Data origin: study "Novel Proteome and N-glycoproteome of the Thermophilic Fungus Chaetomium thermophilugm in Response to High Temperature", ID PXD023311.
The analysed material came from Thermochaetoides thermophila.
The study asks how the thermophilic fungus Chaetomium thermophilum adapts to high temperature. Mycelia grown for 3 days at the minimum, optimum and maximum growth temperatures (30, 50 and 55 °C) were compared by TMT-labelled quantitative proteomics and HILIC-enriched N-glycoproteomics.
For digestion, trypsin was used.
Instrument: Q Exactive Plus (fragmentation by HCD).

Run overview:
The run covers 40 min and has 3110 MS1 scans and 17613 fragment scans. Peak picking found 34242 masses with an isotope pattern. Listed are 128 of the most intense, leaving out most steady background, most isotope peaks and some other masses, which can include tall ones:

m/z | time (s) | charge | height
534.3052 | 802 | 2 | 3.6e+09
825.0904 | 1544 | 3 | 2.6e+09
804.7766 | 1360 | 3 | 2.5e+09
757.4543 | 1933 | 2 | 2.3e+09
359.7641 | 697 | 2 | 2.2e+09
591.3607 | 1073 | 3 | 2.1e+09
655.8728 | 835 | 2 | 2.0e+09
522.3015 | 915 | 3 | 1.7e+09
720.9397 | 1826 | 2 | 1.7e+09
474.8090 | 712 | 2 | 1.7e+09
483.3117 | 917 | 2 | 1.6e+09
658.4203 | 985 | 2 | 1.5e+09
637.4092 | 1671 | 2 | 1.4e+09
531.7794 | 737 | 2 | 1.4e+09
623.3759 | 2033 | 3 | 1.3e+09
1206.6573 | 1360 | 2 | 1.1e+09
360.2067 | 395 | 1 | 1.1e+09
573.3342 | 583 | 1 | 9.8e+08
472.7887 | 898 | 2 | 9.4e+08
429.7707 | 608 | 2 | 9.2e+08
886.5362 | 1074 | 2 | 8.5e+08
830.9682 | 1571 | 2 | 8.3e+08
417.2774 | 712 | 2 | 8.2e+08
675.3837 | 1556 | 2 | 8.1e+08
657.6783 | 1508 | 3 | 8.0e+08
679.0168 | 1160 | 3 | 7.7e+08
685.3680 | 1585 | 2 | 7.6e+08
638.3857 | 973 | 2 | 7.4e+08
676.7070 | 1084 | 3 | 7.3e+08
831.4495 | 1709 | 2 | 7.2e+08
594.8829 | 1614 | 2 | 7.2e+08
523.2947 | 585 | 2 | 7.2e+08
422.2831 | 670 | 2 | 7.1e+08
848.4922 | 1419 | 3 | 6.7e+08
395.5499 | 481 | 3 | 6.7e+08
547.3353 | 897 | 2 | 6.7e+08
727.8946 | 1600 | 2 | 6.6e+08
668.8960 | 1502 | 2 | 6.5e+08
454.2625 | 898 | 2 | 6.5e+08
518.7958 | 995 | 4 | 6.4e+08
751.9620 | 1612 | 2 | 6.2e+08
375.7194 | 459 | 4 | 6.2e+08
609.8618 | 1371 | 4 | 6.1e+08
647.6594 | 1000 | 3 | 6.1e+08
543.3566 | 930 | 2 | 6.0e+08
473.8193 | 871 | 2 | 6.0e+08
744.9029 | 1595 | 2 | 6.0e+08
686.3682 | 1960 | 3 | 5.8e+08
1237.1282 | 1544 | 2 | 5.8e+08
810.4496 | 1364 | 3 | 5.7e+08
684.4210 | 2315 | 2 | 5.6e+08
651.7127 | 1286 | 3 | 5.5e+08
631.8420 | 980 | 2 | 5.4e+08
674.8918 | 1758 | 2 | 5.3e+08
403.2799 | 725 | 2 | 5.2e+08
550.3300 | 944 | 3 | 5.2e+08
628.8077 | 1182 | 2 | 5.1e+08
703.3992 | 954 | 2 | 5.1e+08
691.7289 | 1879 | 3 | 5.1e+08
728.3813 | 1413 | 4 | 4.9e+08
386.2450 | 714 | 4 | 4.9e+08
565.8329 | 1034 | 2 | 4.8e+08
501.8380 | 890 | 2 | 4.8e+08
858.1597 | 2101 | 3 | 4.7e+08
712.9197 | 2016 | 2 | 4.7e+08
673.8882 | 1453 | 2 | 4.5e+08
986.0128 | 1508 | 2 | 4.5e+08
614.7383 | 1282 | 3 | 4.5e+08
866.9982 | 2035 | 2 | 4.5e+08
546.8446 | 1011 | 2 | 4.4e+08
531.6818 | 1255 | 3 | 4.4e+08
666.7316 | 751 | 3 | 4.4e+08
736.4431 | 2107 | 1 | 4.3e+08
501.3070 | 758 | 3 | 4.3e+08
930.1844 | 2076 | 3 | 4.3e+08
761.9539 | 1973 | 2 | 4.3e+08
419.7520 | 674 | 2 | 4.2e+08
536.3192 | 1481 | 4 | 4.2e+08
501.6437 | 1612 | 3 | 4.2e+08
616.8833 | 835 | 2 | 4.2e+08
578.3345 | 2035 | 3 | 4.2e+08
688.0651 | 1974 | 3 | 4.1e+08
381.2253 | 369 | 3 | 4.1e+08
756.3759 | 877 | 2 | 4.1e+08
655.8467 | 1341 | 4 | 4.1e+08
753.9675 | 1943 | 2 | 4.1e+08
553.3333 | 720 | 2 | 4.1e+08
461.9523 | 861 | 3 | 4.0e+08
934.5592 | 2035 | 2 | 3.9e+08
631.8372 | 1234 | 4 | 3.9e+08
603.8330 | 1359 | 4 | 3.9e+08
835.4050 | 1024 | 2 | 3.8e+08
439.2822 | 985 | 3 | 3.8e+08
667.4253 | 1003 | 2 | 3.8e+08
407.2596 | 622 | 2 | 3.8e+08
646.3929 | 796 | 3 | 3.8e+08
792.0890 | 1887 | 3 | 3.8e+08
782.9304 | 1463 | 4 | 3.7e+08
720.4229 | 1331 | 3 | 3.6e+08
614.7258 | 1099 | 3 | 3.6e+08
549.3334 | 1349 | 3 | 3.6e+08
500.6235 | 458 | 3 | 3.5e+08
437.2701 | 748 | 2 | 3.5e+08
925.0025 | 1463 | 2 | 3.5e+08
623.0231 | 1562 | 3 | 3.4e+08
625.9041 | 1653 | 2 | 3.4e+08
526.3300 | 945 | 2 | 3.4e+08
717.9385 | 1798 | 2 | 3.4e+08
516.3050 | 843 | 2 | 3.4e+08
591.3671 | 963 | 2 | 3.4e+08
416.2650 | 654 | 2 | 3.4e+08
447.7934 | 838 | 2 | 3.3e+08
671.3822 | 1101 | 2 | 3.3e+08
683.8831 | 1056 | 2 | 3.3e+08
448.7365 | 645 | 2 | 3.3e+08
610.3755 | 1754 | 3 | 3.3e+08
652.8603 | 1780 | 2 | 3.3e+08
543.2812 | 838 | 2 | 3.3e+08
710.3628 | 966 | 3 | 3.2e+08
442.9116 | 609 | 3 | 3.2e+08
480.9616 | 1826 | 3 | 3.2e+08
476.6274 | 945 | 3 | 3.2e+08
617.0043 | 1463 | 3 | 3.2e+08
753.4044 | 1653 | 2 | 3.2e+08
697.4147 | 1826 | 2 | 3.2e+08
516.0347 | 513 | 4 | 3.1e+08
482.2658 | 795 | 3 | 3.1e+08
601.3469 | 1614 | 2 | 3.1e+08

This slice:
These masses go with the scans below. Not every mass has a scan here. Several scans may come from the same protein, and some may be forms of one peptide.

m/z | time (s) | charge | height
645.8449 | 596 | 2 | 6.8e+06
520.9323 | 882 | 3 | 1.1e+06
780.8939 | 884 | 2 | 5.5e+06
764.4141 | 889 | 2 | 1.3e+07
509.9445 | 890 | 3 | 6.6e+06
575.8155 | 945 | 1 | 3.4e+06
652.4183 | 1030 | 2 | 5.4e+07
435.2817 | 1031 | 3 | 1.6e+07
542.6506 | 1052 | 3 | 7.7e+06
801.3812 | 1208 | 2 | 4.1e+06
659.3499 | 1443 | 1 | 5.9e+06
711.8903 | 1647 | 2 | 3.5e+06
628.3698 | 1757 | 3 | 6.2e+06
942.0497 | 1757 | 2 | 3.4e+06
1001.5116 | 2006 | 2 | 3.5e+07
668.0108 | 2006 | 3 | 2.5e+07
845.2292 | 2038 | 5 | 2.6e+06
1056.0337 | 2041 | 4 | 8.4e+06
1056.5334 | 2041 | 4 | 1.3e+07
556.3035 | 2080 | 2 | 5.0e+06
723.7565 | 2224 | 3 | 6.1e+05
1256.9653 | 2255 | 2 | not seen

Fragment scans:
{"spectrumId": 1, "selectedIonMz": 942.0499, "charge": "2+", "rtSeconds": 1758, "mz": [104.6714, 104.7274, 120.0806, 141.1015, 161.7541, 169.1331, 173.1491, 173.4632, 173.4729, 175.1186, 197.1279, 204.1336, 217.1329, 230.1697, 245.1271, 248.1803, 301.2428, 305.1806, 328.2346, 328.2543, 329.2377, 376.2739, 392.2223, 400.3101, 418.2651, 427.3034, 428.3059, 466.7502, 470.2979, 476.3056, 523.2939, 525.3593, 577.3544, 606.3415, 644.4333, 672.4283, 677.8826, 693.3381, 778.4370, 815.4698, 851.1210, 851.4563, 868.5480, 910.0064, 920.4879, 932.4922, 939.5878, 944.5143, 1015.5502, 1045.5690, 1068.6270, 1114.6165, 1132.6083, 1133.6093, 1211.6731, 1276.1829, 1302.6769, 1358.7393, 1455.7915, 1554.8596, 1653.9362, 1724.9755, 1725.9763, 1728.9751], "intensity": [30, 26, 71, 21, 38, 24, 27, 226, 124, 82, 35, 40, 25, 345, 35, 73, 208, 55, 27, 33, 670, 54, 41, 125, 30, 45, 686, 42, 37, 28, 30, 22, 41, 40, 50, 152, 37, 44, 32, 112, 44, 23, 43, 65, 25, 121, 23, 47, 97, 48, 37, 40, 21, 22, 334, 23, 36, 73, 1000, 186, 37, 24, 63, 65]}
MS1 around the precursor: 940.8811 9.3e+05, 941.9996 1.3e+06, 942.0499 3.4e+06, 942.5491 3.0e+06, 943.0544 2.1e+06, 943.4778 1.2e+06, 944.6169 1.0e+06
Proposed peptide: [TMT6plex]-VVPFPVAESQAALVAR
Certainty: confident, 99%
Fragment ions:
175.1186 → y_1
815.4698 → y_8
944.5143 → y_9
1015.5502 → y_10
1114.6165 → y_11
1211.6731 → y_12
606.3415 → y_12^2
1358.7393 → y_13
1455.7915 → y_14
1554.8596 → y_15
329.2377 → b_1
428.3059 → b_2
525.3593 → b_3
672.4283 → b_4
868.5480 → b_6
939.5878 → b_7
1068.6270 → b_8
301.2428 → a_1
400.3101 → a_2
644.4333 → a_4
169.1331 → internal VP-28
197.1279 → internal VP
217.1329 → internal PF-28
245.1271 → internal PF
120.0806 → immonium F
230.1697 → cleaved tag

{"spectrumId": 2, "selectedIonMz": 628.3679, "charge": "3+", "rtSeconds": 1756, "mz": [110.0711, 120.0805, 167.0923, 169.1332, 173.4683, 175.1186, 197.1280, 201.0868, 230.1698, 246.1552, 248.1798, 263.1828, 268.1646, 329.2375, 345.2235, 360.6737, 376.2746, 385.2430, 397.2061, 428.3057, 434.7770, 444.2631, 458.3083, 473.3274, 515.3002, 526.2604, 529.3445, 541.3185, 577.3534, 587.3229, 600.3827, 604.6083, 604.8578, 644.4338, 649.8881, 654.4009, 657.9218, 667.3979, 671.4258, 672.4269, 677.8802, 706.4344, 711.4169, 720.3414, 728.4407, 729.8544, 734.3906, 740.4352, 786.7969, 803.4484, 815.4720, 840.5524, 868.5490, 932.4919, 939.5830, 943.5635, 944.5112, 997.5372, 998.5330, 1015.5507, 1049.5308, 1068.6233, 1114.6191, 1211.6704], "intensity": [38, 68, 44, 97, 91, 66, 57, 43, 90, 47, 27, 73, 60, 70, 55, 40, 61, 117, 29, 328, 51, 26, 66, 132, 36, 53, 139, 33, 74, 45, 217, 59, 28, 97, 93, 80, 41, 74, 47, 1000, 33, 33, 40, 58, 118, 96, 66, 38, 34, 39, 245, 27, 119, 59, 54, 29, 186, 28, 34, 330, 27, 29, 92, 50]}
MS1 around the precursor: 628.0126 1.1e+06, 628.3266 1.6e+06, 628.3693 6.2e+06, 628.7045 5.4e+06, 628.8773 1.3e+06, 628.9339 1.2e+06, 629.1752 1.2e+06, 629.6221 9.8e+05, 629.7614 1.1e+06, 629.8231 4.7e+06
Same neutral mass as scan 1, in a different charge state and at about the same time. Shared peaks include that scan's b_7, b_8, y_1, y_8, y_9, y_10, y_11 and y_12.
Proposed peptide: [TMT6plex]-VVPFPVAESQAALVAR
Certainty: confident, 99%
Fragment ions:
175.1186 → y_1
246.1552 → y_2
345.2235 → y_3
458.3083 → y_4
529.3445 → y_5
600.3827 → y_6
728.4407 → y_7
815.4720 → y_8
944.5112 → y_9
1015.5507 → y_10
1114.6191 → y_11
1211.6704 → y_12
329.2375 → b_1
428.3057 → b_2
672.4269 → b_4
868.5490 → b_6
939.5830 → b_7
1068.6233 → b_8
711.4169 → y_7-17
997.5372 → y_10-18
998.5330 → y_10-17
644.4338 → a_4
840.5524 → a_6
169.1332 → internal VP-28
197.1280 → internal VP
201.0868 → internal AE
268.1646 → internal PVA
397.2061 → internal PVAE
120.0805 → immonium F
230.1698 → cleaved tag

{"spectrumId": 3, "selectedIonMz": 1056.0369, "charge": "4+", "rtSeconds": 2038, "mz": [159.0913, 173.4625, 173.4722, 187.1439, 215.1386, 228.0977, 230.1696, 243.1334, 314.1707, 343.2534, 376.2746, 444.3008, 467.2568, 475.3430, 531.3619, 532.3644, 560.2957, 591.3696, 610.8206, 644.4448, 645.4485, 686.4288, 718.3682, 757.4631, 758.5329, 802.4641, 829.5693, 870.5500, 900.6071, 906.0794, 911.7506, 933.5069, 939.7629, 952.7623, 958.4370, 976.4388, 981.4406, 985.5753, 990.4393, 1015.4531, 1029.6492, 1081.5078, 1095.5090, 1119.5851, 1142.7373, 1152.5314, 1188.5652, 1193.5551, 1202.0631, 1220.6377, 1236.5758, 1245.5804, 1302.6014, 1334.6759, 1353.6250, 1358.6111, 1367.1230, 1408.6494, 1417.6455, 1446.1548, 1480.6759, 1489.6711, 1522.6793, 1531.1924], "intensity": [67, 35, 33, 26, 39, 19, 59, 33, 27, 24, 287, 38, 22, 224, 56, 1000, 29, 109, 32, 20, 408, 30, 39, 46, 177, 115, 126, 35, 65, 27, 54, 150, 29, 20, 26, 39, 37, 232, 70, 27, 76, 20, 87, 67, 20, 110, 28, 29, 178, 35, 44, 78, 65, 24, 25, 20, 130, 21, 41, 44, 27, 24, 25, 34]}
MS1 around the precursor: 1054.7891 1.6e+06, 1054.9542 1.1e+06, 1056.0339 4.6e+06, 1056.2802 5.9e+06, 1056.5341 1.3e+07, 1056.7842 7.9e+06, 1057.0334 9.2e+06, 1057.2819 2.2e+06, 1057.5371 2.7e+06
Proposed peptide: [TMT6plex]-ITFPNMWTNTC[Carbamidomethyl]C[Carbamidomethyl]SHPLNVSNETGSTLEAAILGVK[TMT6plex]
Certainty: confident, 99%
Fragment ions:
376.2746 → y_1
475.3430 → y_2
532.3644 → y_3
645.4485 → y_4
758.5329 → y_5
829.5693 → y_6
900.6071 → y_7
1029.6492 → y_8
1142.7373 → y_9
343.2534 → b_1
444.3008 → b_2
591.3696 → b_3
802.4641 → b_5
933.5069 → b_6
1119.5851 → b_7
1220.6377 → b_8
1334.6759 → b_9
990.4393 → b_14^2
1095.5090 → b_16^2
1152.5314 → b_17^2
1202.0631 → b_18^2
1245.5804 → b_19^2
1302.6014 → b_20^2
1367.1230 → b_21^2
1417.6455 → b_22^2
1446.1548 → b_23^2
1489.6711 → b_24^2
981.4406 → b_14-18^2
1193.5551 → b_18-17^2
1236.5758 → b_19-18^2
1358.6111 → b_21-17^2
1408.6494 → b_22-18^2
1480.6759 → b_24-18^2
1531.1924 → b_25-18^2
187.1439 → internal TL-28
215.1386 → internal TL
243.1334 → internal LE
314.1707 → internal LEA
159.0913 → immonium W
230.1696 → cleaved tag

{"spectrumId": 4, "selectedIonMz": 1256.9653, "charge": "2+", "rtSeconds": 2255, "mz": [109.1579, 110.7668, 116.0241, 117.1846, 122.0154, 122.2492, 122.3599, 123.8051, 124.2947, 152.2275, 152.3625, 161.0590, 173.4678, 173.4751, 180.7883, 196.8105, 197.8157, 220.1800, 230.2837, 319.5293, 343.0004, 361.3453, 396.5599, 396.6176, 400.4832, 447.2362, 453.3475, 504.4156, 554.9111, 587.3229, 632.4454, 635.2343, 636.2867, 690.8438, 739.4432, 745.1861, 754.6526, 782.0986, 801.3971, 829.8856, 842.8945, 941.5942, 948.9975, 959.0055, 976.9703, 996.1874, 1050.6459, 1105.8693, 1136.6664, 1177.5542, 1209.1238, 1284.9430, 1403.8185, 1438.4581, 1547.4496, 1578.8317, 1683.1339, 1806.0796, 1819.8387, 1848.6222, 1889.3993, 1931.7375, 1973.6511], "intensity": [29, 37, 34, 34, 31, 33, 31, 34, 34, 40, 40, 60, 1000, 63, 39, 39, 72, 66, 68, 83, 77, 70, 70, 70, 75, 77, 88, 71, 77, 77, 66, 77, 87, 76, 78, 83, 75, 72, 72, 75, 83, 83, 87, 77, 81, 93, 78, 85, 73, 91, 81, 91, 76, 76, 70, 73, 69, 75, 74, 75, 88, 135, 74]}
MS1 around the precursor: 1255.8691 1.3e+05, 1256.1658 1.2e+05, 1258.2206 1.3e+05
Proposed peptide: no peptide assigned

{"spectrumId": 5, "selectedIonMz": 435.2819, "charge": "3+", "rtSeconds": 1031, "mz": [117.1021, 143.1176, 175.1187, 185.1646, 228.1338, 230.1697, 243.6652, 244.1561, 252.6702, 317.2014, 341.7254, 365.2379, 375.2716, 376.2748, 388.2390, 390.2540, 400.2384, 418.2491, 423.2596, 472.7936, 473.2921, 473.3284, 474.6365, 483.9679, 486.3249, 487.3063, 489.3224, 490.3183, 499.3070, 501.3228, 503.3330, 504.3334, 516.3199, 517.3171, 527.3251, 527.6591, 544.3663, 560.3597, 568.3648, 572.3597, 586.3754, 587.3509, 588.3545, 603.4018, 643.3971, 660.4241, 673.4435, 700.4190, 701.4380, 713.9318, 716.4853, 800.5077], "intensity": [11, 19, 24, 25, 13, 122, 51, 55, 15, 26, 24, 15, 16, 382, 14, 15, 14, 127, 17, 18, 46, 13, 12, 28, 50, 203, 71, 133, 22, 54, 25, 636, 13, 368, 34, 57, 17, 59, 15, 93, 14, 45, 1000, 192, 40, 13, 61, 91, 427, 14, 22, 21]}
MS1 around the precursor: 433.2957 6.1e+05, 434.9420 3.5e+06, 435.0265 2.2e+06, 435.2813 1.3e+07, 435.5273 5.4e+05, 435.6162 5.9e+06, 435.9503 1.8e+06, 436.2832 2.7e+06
Proposed peptide: [TMT6plex]-STVALVQK[TMT6plex]
Certainty: confident, 99%
Fragment ions:
376.2748 → y_1
504.3334 → y_2
252.6702 → y_2^2
603.4018 → y_3
716.4853 → y_4
317.2014 → b_1
418.2491 → b_2
517.3171 → b_3
588.3545 → b_4
701.4380 → b_5
800.5077 → b_6
486.3249 → y_2-18
487.3063 → y_2-17
244.1561 → y_2-17^2
586.3754 → y_3-17
400.2384 → b_2-18
499.3070 → b_3-18
390.2540 → a_2
489.3224 → a_3
560.3597 → a_4
673.4435 → a_5
228.1338 → internal VQ
230.1697 → cleaved tag
Apparently also in the isolation window: [TMT6plex]-TGLAAGINK[TMT6plex], charge 3, m/z 434.94; its peaks: b_2 388.2390, y_2 490.3183, b_3 501.3228, b_4 572.3597, b_5 643.3971, y_4 660.4241, b_6 700.4190

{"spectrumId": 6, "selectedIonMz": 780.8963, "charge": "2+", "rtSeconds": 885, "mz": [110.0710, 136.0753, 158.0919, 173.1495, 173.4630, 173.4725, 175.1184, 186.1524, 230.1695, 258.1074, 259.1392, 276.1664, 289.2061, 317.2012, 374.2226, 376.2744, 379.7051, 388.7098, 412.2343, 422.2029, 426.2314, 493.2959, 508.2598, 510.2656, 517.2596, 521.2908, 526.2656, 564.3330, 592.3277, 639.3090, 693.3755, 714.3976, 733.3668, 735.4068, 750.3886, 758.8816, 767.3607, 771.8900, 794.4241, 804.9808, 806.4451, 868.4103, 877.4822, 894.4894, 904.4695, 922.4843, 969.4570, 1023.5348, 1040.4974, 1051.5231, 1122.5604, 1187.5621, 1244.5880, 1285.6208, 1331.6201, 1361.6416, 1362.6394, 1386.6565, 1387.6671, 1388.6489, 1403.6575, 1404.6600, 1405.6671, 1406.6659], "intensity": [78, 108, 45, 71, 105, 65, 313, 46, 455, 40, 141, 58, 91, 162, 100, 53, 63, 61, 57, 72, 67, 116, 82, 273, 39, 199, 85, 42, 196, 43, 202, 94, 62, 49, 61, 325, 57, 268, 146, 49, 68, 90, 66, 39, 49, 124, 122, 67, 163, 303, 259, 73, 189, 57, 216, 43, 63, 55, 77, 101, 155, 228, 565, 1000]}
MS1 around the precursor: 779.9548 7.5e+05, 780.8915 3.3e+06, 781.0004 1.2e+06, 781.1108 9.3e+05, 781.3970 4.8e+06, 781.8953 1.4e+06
Proposed peptide: [TMT6plex]-SGFATTQEAYTR
Certainty: confident, 99%
Fragment ions:
175.1184 → y_1
276.1664 → y_2
510.2656 → y_4
639.3090 → y_5
767.3607 → y_6
868.4103 → y_7
969.4570 → y_8
1040.4974 → y_9
1187.5621 → y_10
1244.5880 → y_11
317.2012 → b_1
374.2226 → b_2
521.2908 → b_3
592.3277 → b_4
693.3755 → b_5
794.4241 → b_6
922.4843 → b_7
1051.5231 → b_8
1122.5604 → b_9
1285.6208 → b_10
158.0919 → y_1-17
259.1392 → y_2-17
422.2029 → y_3-17
904.4695 → b_7-18
289.2061 → a_1
493.2959 → a_3
564.3330 → a_4
894.4894 → a_7
1023.5348 → a_8
771.8900 → prec-18^2
258.1074 → internal QE
136.0753 → immonium Y
230.1695 → cleaved tag

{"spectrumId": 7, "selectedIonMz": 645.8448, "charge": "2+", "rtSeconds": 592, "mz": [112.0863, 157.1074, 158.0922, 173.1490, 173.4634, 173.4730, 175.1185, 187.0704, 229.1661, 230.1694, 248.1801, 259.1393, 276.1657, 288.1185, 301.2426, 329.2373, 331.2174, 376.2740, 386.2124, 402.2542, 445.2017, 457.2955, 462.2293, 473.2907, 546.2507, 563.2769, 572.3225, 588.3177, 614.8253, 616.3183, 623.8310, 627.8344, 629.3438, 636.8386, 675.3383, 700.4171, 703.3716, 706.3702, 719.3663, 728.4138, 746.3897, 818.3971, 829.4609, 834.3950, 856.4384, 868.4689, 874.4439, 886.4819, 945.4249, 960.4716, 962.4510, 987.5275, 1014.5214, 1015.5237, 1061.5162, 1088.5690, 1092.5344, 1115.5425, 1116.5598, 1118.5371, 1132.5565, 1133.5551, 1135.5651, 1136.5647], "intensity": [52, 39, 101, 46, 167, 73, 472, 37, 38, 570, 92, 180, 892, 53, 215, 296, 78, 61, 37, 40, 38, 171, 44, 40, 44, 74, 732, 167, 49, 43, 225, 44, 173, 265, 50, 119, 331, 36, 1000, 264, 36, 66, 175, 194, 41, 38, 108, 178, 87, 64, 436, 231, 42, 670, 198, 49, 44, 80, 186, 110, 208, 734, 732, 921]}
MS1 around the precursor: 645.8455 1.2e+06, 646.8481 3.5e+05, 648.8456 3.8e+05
Proposed peptide: [TMT6plex]-VQDGVTGETR
Certainty: confident, 99%
Fragment ions:
175.1185 → y_1
276.1657 → y_2
462.2293 → y_4
563.2769 → y_5
719.3663 → y_7
834.3950 → y_8
962.4510 → y_9
329.2373 → b_1
457.2955 → b_2
572.3225 → b_3
629.3438 → b_4
728.4138 → b_5
829.4609 → b_6
886.4819 → b_7
1015.5237 → b_8
157.1074 → y_1-18
158.0922 → y_1-17
259.1393 → y_2-17
445.2017 → y_4-17
546.2507 → y_5-17
945.4249 → y_9-17
868.4689 → b_7-18
301.2426 → a_1
700.4171 → a_5
987.5275 → a_8
636.8386 → prec-18^2
187.0704 → internal GE
288.1185 → internal TGE
112.0863 → immonium R-17
230.1694 → cleaved tag

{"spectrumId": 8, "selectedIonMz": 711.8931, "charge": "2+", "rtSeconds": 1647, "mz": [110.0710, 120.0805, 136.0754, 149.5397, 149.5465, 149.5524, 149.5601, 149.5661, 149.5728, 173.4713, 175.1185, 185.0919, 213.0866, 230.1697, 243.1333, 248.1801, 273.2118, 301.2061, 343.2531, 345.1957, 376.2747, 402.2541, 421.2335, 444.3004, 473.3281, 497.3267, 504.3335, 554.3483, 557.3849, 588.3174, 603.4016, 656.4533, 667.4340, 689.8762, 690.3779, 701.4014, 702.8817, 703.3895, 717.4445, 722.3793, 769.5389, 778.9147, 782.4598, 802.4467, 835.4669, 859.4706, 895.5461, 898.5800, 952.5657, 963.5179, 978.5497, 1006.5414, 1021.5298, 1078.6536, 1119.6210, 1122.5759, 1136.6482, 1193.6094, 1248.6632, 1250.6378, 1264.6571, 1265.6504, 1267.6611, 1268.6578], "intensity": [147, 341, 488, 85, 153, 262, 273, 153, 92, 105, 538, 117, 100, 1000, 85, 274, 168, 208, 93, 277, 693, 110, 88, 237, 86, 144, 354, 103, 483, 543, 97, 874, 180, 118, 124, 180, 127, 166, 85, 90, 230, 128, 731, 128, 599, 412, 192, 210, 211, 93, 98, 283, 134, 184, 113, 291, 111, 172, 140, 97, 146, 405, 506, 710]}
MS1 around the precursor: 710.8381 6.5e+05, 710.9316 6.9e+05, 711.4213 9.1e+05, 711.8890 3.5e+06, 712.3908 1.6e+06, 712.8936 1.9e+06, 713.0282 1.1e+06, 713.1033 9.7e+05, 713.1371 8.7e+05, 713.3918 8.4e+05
Proposed peptide: [TMT6plex]-ATADLTGFLER
Certainty: confident, 99%
Fragment ions:
175.1185 → y_1
722.3793 → y_6
835.4669 → y_7
1021.5298 → y_9
1122.5759 → y_10
301.2061 → b_1
402.2541 → b_2
588.3174 → b_4
701.4014 → b_5
802.4467 → b_6
859.4706 → b_7
1006.5414 → b_8
1119.6210 → b_9
1248.6632 → b_10
273.2118 → a_1
978.5497 → a_8
702.8817 → prec-18^2
120.0805 → immonium F
230.1697 → cleaved tag
703.3895 → prec-18^2 iso1

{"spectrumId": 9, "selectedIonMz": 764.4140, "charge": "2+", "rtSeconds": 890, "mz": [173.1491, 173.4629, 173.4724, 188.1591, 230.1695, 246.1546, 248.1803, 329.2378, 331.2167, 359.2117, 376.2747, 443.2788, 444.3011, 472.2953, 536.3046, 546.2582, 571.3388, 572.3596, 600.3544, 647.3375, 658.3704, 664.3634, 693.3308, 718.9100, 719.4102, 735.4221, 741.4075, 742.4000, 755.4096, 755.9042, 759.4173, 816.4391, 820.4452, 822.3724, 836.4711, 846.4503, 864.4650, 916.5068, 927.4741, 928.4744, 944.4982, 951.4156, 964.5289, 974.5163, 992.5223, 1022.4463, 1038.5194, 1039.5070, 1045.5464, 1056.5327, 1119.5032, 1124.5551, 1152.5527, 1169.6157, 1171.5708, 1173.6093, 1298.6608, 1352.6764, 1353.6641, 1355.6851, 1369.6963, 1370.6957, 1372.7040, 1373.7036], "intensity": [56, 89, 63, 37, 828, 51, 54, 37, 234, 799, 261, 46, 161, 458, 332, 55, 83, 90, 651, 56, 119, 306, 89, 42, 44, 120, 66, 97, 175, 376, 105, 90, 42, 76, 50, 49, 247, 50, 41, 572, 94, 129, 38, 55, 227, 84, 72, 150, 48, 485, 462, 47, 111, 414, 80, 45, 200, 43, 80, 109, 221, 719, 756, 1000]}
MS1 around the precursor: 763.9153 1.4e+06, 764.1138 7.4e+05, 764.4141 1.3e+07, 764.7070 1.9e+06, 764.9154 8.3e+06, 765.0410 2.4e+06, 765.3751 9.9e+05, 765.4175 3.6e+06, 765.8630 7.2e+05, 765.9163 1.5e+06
Proposed peptide: [TMT6plex]-EIQYTQC[Carbamidomethyl]K[TMT6plex]
Certainty: confident, 99%
Fragment ions:
376.2747 → y_1
536.3046 → y_2
664.3634 → y_3
928.4744 → y_5
1056.5327 → y_6
1169.6157 → y_7
359.2117 → b_1
472.2953 → b_2
600.3544 → b_3
864.4650 → b_5
992.5223 → b_6
1152.5527 → b_7
647.3375 → y_3-17
1038.5194 → y_6-18
1039.5070 → y_6-17
846.4503 → b_5-18
974.5163 → b_6-18
331.2167 → a_1
444.3011 → a_2
572.3596 → a_3
836.4711 → a_5
964.5289 → a_6
1124.5551 → a_7
755.4096 → prec-18^2
755.9042 → prec-17^2
230.1695 → cleaved tag
Apparently also in the isolation window: [TMT6plex]-VNQSTGQTQPAEEFGNEAR, charge 3, m/z 764.70; its peaks: y_2 246.1546, b_2 443.2788, y_5 546.2582, b_3 571.3388, b_4 658.3704, y_6 693.3308, b_5 759.4173, b_6 816.4391, y_7 822.3724, b_7 944.4982, y_8 951.4156, y_9 1022.4463, b_8 1045.5464, y_10 1119.5032, b_9 1173.6093

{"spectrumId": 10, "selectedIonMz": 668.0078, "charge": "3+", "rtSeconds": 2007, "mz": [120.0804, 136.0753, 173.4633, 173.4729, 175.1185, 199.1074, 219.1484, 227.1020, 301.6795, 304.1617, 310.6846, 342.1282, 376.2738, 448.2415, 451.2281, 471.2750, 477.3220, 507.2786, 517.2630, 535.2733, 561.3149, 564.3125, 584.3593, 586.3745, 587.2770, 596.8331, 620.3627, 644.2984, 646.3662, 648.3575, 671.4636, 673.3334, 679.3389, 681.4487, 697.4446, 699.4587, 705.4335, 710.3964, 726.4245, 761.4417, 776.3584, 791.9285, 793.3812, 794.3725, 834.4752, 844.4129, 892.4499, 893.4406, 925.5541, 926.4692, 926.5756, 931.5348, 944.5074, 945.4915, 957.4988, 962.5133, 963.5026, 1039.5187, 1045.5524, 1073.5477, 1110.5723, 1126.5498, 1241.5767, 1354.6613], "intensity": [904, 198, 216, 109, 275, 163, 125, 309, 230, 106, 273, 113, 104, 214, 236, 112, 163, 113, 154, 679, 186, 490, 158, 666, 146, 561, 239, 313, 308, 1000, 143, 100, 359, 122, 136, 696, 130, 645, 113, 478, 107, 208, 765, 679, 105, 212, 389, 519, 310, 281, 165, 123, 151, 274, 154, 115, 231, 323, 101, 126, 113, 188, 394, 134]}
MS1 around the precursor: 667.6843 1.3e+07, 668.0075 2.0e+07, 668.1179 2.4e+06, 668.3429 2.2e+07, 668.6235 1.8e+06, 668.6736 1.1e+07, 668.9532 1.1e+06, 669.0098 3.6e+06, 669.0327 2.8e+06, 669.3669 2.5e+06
Proposed peptide: [TMT6plex]-AM[Oxidation]SILN[Deamidated]SFVNDIFER
Certainty: confident, 99%
Fragment ions:
175.1185 → y_1
304.1617 → y_2
451.2281 → y_3
564.3125 → y_4
679.3389 → y_5
793.3812 → y_6
892.4499 → y_7
1039.5187 → y_8
1126.5498 → y_9
1241.5767 → y_10
1354.6613 → y_11
448.2415 → b_2
535.2733 → b_3
648.3575 → b_4
761.4417 → b_5
963.5026 → b_7
1110.5723 → b_8
776.3584 → y_6-17
471.2750 → b_3-64
517.2630 → b_3-18
584.3593 → b_4-64
697.4446 → b_5-64
945.4915 → b_7-18
507.2786 → a_3
620.3627 → a_4
120.0804 → immonium F

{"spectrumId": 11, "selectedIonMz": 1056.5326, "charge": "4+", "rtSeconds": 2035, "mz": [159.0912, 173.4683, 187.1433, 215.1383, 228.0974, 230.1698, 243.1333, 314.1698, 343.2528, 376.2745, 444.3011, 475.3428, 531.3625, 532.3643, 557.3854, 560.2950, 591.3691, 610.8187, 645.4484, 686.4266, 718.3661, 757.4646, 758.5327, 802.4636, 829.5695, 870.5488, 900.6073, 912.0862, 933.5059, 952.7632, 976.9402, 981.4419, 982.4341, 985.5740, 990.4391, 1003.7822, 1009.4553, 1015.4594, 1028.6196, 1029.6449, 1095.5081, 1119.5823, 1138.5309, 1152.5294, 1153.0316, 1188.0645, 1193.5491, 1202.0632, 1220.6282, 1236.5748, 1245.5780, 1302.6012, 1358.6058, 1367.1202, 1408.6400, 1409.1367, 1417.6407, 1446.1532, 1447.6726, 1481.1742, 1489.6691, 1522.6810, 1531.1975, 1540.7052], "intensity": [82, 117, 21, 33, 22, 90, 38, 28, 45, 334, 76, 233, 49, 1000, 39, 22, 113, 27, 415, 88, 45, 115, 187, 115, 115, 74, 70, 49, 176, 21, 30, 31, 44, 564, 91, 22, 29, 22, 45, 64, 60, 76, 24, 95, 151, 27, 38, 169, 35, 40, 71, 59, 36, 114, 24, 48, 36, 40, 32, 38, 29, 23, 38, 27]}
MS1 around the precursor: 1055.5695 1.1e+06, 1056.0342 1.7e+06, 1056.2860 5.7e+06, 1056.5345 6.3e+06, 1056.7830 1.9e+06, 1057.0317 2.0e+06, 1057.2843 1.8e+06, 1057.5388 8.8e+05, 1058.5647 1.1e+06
Proposed peptide: [TMT6plex]-ITFPNMWTNTC[Carbamidomethyl]C[Carbamidomethyl]SHPLNVSNETGSTLEAAILGVK[TMT6plex] via the M+2 peak
Certainty: confident, 99%
Fragment ions:
376.2745 → y_1
475.3428 → y_2
532.3643 → y_3
645.4484 → y_4
758.5327 → y_5
829.5695 → y_6
900.6073 → y_7
1029.6449 → y_8
343.2528 → b_1
444.3011 → b_2
591.3691 → b_3
802.4636 → b_5
933.5059 → b_6
1119.5823 → b_7
1220.6282 → b_8
990.4391 → b_14^2
1095.5081 → b_16^2
1152.5294 → b_17^2
1202.0632 → b_18^2
1245.5780 → b_19^2
1302.6012 → b_20^2
1367.1202 → b_21^2
1417.6407 → b_22^2
1446.1532 → b_23^2
1489.6691 → b_24^2
981.4419 → b_14-18^2
1193.5491 → b_18-17^2
1236.5748 → b_19-18^2
1358.6058 → b_21-17^2
1408.6400 → b_22-18^2
1409.1367 → b_22-17^2
1531.1975 → b_25-18^2
187.1433 → internal TL-28
215.1383 → internal TL
243.1333 → internal LE
314.1698 → internal LEA
159.0912 → immonium W
230.1698 → cleaved tag
1153.0316 → b_17^2 iso1

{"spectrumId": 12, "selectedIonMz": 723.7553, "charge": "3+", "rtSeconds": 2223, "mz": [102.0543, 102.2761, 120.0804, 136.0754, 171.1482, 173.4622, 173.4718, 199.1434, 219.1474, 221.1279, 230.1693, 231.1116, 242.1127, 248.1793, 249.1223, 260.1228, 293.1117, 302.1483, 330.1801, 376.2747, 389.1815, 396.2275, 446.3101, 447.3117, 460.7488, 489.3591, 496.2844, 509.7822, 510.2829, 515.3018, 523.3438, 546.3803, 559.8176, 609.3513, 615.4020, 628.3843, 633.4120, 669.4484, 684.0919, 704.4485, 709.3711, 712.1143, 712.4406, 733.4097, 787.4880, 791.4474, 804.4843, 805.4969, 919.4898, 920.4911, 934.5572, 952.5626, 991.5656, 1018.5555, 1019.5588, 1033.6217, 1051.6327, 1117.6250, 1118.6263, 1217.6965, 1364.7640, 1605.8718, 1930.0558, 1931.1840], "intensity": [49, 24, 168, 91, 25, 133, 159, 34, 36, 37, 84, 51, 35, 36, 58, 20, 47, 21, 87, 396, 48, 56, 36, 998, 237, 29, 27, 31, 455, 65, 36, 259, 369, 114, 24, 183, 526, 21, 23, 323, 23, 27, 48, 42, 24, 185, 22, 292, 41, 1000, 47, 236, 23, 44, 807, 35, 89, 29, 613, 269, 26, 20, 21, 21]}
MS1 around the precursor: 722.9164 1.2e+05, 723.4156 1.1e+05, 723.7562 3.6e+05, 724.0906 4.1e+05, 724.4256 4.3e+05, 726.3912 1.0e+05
Proposed peptide: [TMT6plex]-VGELYEVVVFTASVAK[TMT6plex]
Certainty: confident, 99%
Fragment ions:
376.2747 → y_1
447.3117 → y_2
546.3803 → y_3
633.4120 → y_4
704.4485 → y_5
805.4969 → y_6
952.5626 → y_7
1051.6327 → y_8
515.3018 → b_3
628.3843 → b_4
791.4474 → b_5
920.4911 → b_6
1019.5588 → b_7
1118.6263 → b_8
1217.6965 → b_9
1364.7640 → b_10
615.4020 → y_4-18
787.4880 → y_6-18
934.5572 → y_7-18
1033.6217 → y_8-18
1605.8718 → b_13-18
991.5656 → a_7
171.1482 → internal VV-28
199.1434 → internal VV
221.1279 → internal FT-28
231.1116 → internal FT-18
242.1127 → internal TAS-18
249.1223 → internal FT
260.1228 → internal TAS
293.1117 → internal YE
102.0543 → immonium E
120.0804 → immonium F
136.0754 → immonium Y
230.1693 → cleaved tag

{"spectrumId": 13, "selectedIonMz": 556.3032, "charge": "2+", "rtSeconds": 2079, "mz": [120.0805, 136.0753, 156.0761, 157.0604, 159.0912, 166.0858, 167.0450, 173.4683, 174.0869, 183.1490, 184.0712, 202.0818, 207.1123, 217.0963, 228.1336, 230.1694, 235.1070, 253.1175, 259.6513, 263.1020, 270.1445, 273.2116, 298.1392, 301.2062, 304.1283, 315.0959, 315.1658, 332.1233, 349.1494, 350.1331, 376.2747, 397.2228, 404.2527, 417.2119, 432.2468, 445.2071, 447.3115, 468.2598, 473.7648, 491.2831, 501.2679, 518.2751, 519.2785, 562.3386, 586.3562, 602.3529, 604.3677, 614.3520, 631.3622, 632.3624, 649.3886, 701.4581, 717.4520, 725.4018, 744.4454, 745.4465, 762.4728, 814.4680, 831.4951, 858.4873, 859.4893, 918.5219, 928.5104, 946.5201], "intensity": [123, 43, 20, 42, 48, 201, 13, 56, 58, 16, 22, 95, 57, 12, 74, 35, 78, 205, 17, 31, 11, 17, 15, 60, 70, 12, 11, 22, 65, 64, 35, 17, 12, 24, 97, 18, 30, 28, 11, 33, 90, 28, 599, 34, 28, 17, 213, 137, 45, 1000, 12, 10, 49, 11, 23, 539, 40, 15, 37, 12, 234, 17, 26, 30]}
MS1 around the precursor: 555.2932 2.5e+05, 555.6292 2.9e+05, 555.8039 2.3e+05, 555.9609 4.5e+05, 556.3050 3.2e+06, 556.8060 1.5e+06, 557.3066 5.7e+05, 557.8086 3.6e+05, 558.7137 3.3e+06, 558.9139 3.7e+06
Proposed peptide: [TMT6plex]-AMSILNSF
Certainty: confident, 99%
Fragment ions:
166.0858 → y_1
253.1175 → y_2
301.2062 → b_1
432.2468 → b_2
519.2785 → b_3
632.3624 → b_4
745.4465 → b_5
859.4893 → b_6
946.5201 → b_7
235.1070 → y_2-18
349.1494 → y_3-18
350.1331 → y_3-17
501.2679 → b_3-18
614.3520 → b_4-18
928.5104 → b_7-18
273.2116 → a_1
404.2527 → a_2
491.2831 → a_3
604.3677 → a_4
717.4520 → a_5
831.4951 → a_6
918.5219 → a_7
174.0869 → internal NS-28
184.0712 → internal NS-18
202.0818 → internal NS
228.1336 → internal LN
315.1658 → internal LNS
120.0805 → immonium F
230.1694 → cleaved tag

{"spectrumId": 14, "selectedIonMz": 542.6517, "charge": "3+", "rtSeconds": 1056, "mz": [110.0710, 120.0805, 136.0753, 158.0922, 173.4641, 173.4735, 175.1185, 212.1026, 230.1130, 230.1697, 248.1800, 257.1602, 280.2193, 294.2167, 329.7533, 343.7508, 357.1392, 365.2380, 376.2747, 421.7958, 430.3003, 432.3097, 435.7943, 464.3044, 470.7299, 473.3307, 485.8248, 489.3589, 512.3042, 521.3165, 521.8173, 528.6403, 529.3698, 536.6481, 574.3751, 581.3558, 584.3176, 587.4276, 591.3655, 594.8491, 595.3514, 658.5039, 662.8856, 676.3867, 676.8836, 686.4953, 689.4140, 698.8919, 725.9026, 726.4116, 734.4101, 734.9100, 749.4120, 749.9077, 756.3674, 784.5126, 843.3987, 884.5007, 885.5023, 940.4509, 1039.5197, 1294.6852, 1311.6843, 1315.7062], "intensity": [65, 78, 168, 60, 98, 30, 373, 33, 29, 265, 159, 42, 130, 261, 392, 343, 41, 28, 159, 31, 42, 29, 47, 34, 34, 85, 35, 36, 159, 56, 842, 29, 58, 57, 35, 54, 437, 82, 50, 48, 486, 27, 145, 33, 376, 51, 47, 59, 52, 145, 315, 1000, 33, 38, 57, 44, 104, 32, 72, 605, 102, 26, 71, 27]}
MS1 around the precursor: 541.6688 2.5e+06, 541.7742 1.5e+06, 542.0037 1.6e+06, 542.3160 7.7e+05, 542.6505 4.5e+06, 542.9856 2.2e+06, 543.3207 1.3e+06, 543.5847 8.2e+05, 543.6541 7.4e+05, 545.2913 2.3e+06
Proposed peptide: [TMT6plex]-K[TMT6plex]VPSGDFYVR
Certainty: confident, 99%
Fragment ions:
175.1185 → y_1
584.3176 → y_4
756.3674 → y_6
843.3987 → y_7
940.4509 → y_8
470.7299 → y_8^2
1039.5197 → y_9
587.4276 → b_1
294.2167 → b_1^2
686.4953 → b_2
343.7508 → b_2^2
435.7943 → b_4^2
464.3044 → b_5^2
521.8173 → b_6^2
595.3514 → b_7^2
676.8836 → b_8^2
726.4116 → b_9^2
158.0922 → y_1-17
257.1602 → y_2-17
658.5039 → a_2
536.6481 → prec-18^3
357.1392 → internal PSGD
120.0805 → immonium F
136.0753 → immonium Y
230.1697 → cleaved tag

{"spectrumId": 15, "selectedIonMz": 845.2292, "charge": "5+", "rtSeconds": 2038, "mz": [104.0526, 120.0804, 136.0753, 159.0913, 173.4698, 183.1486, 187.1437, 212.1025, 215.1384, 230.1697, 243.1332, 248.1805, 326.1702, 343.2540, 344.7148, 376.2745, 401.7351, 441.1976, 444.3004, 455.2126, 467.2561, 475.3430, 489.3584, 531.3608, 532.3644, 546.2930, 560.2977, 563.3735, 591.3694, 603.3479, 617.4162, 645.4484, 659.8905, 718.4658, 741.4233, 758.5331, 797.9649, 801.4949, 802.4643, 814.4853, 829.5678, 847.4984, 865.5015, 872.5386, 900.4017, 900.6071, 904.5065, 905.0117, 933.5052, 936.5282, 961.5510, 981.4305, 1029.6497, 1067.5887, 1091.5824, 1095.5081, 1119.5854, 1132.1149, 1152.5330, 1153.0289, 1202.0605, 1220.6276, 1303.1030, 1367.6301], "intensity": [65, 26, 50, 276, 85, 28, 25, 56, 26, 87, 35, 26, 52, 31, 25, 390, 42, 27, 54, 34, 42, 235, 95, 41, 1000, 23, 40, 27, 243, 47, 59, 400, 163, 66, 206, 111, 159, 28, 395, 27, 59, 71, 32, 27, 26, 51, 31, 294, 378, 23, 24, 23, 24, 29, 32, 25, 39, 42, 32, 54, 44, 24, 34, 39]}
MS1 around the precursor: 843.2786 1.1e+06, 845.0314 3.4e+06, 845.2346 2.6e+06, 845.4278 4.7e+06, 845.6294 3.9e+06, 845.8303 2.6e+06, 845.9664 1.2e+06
Proposed peptide: [TMT6plex]-ITFPNMWTNTC[Carbamidomethyl]C[Carbamidomethyl]SHPLNVSNETGSTLEAAILGVK[TMT6plex] via the M+1 peak
Certainty: probable, 90%
Runners-up: [TMT6plex]-ITFPNMWTNTC[Carbamidomethyl]C[Carbamidomethyl]SHPLNVSN[Deamidated]ETGSTLEAAILGVK[TMT6plex], unlikely, 10%
Fragment ions, taking the likeliest candidate:
376.2745 → y_1
475.3430 → y_2
532.3644 → y_3
645.4484 → y_4
758.5331 → y_5
829.5678 → y_6
900.6071 → y_7
1029.6497 → y_8
343.2540 → b_1
444.3004 → b_2
591.3694 → b_3
802.4643 → b_5
933.5052 → b_6
1119.5854 → b_7
1220.6276 → b_8
1095.5081 → b_16^2
1152.5330 → b_17^2
1202.0605 → b_18^2
981.4305 → b_14-18^2
563.3735 → a_3
1091.5824 → a_7
187.1437 → internal TL-28
212.1025 → internal PN
215.1384 → internal TL
243.1332 → internal LE
104.0526 → immonium M
120.0804 → immonium F
159.0913 → immonium W
230.1697 → cleaved tag
1153.0289 → b_17^2 iso1

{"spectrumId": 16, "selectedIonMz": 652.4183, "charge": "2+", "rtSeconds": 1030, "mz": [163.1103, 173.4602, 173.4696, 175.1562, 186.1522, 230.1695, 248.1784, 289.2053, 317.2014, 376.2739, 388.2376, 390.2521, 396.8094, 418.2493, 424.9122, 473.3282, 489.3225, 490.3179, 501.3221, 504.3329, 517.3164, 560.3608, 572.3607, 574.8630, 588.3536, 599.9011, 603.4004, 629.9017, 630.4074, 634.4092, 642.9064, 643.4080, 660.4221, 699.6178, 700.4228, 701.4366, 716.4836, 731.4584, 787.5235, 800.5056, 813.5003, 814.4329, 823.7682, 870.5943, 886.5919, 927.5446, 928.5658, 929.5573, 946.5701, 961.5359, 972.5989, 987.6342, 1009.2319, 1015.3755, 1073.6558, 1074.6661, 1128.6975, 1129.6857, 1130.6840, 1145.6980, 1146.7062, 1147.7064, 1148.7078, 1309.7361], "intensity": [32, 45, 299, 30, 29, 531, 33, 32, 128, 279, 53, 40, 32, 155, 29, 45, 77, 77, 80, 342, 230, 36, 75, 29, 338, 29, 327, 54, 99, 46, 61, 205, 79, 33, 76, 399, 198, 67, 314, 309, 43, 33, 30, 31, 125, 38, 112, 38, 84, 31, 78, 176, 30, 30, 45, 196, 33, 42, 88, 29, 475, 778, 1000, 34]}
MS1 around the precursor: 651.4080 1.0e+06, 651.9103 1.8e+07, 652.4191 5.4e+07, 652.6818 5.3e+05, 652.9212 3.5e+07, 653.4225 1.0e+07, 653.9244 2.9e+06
Same neutral mass as scan 5, at another charge and at about the same time. Recurring here: scan 5's b_3, b_4, b_5, b_6, y_1, y_2, y_3 and y_4.
Proposed peptide: [TMT6plex]-STVALVQK[TMT6plex]
Certainty: confident, 99%
Fragment ions:
376.2739 → y_1
504.3329 → y_2
603.4004 → y_3
716.4836 → y_4
787.5235 → y_5
886.5919 → y_6
987.6342 → y_7
317.2014 → b_1
418.2493 → b_2
517.3164 → b_3
588.3536 → b_4
701.4366 → b_5
800.5056 → b_6
928.5658 → b_7
289.2053 → a_1
390.2521 → a_2
489.3225 → a_3
560.3608 → a_4
643.4080 → prec-18^2
230.1695 → cleaved tag
Apparently also in the isolation window: [TMT6plex]-TGLAAGINK[TMT6plex], charge 2, m/z 651.91; its peaks: b_2 388.2376, y_2 490.3179, b_3 501.3221, b_4 572.3607, y_4 660.4221, y_5 731.4584, b_7 813.5003, b_8 927.5446, y_8 972.5989

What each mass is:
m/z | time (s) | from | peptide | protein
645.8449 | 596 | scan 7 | [TMT6plex]-VQDGVTGETR | Glycogen synthase kinase 3-like protein (G0SE04)
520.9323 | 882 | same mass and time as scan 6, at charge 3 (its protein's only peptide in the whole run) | [TMT6plex]-SGFATTQEAYTR | GST C-terminal domain-containing protein (G0S446) (rests on one peptide)
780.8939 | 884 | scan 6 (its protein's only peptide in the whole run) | [TMT6plex]-SGFATTQEAYTR | GST C-terminal domain-containing protein (G0S446) (rests on one peptide)
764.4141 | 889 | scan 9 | [TMT6plex]-EIQYTQC[Carbamidomethyl]K[TMT6plex] | Glycogen synthase kinase 3-like protein (G0SE04)
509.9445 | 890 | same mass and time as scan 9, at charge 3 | [TMT6plex]-EIQYTQC[Carbamidomethyl]K[TMT6plex] | Glycogen synthase kinase 3-like protein (G0SE04)
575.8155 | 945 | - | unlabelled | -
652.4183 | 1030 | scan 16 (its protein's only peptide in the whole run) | [TMT6plex]-STVALVQK[TMT6plex] | Putative cytochrome c oxidase assembly protein (G0SAP7) (rests on one peptide)
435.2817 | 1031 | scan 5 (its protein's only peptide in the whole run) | [TMT6plex]-STVALVQK[TMT6plex] | Putative cytochrome c oxidase assembly protein (G0SAP7) (rests on one peptide)
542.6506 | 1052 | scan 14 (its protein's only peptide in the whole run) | [TMT6plex]-K[TMT6plex]VPSGDFYVR | CBM1 domain-containing protein (G0S2L6) (rests on one peptide)
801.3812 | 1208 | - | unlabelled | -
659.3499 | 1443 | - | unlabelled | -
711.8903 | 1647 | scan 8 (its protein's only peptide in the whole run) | [TMT6plex]-ATADLTGFLER | 3-hydroxy-3-methylglutaryl coenzyme A reductase (G0SBZ0) (rests on one peptide)
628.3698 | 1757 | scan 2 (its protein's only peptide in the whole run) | [TMT6plex]-VVPFPVAESQAALVAR | Flavin-containing monooxygenase-like protein (G0SE21) (rests on one peptide)
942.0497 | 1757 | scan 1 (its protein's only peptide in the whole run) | [TMT6plex]-VVPFPVAESQAALVAR | Flavin-containing monooxygenase-like protein (G0SE21) (rests on one peptide)
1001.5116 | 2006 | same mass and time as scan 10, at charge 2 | [TMT6plex]-AM[Oxidation]SILN[Deamidated]SFVNDIFER | Histone H2B (G0SAY2)
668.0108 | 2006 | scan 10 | [TMT6plex]-AM[Oxidation]SILN[Deamidated]SFVNDIFER | Histone H2B (G0SAY2)
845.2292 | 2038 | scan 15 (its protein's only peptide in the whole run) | [TMT6plex]-ITFPNMWTNTC[Carbamidomethyl]C[Carbamidomethyl]SHPLNVSNETGSTLEAAILGVK[TMT6plex] via the M+1 peak | isopentenyl-diphosphate Delta-isomerase (G0S5S2) (rests on one peptide)
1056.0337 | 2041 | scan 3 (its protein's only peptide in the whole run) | [TMT6plex]-ITFPNMWTNTC[Carbamidomethyl]C[Carbamidomethyl]SHPLNVSNETGSTLEAAILGVK[TMT6plex] | isopentenyl-diphosphate Delta-isomerase (G0S5S2) (rests on one peptide)
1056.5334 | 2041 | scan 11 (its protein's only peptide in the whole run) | [TMT6plex]-ITFPNMWTNTC[Carbamidomethyl]C[Carbamidomethyl]SHPLNVSNETGSTLEAAILGVK[TMT6plex] via the M+2 peak | isopentenyl-diphosphate Delta-isomerase (G0S5S2) (rests on one peptide)
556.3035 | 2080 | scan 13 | [TMT6plex]-AMSILNSF | Histone H2B (G0SAY2)
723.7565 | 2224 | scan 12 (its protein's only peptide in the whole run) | [TMT6plex]-VGELYEVVVFTASVAK[TMT6plex] | FCP1 homology domain-containing protein (G0SCE0) (rests on one peptide)
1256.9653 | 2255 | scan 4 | unlabelled | -

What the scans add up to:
- Scans 7 and 9: 2 peptides of Glycogen synthase kinase 3-like protein (CTHT_0061960, G0SE04, Chaetomium thermophilum). These scans cover residues 22-39 of its 394 residues.
- Scans 10 and 13: 2 peptides of Histone H2B (CTHT_0048210, G0SAY2, Chaetomium thermophilum). These scans cover residues 72-86 of its 140 residues.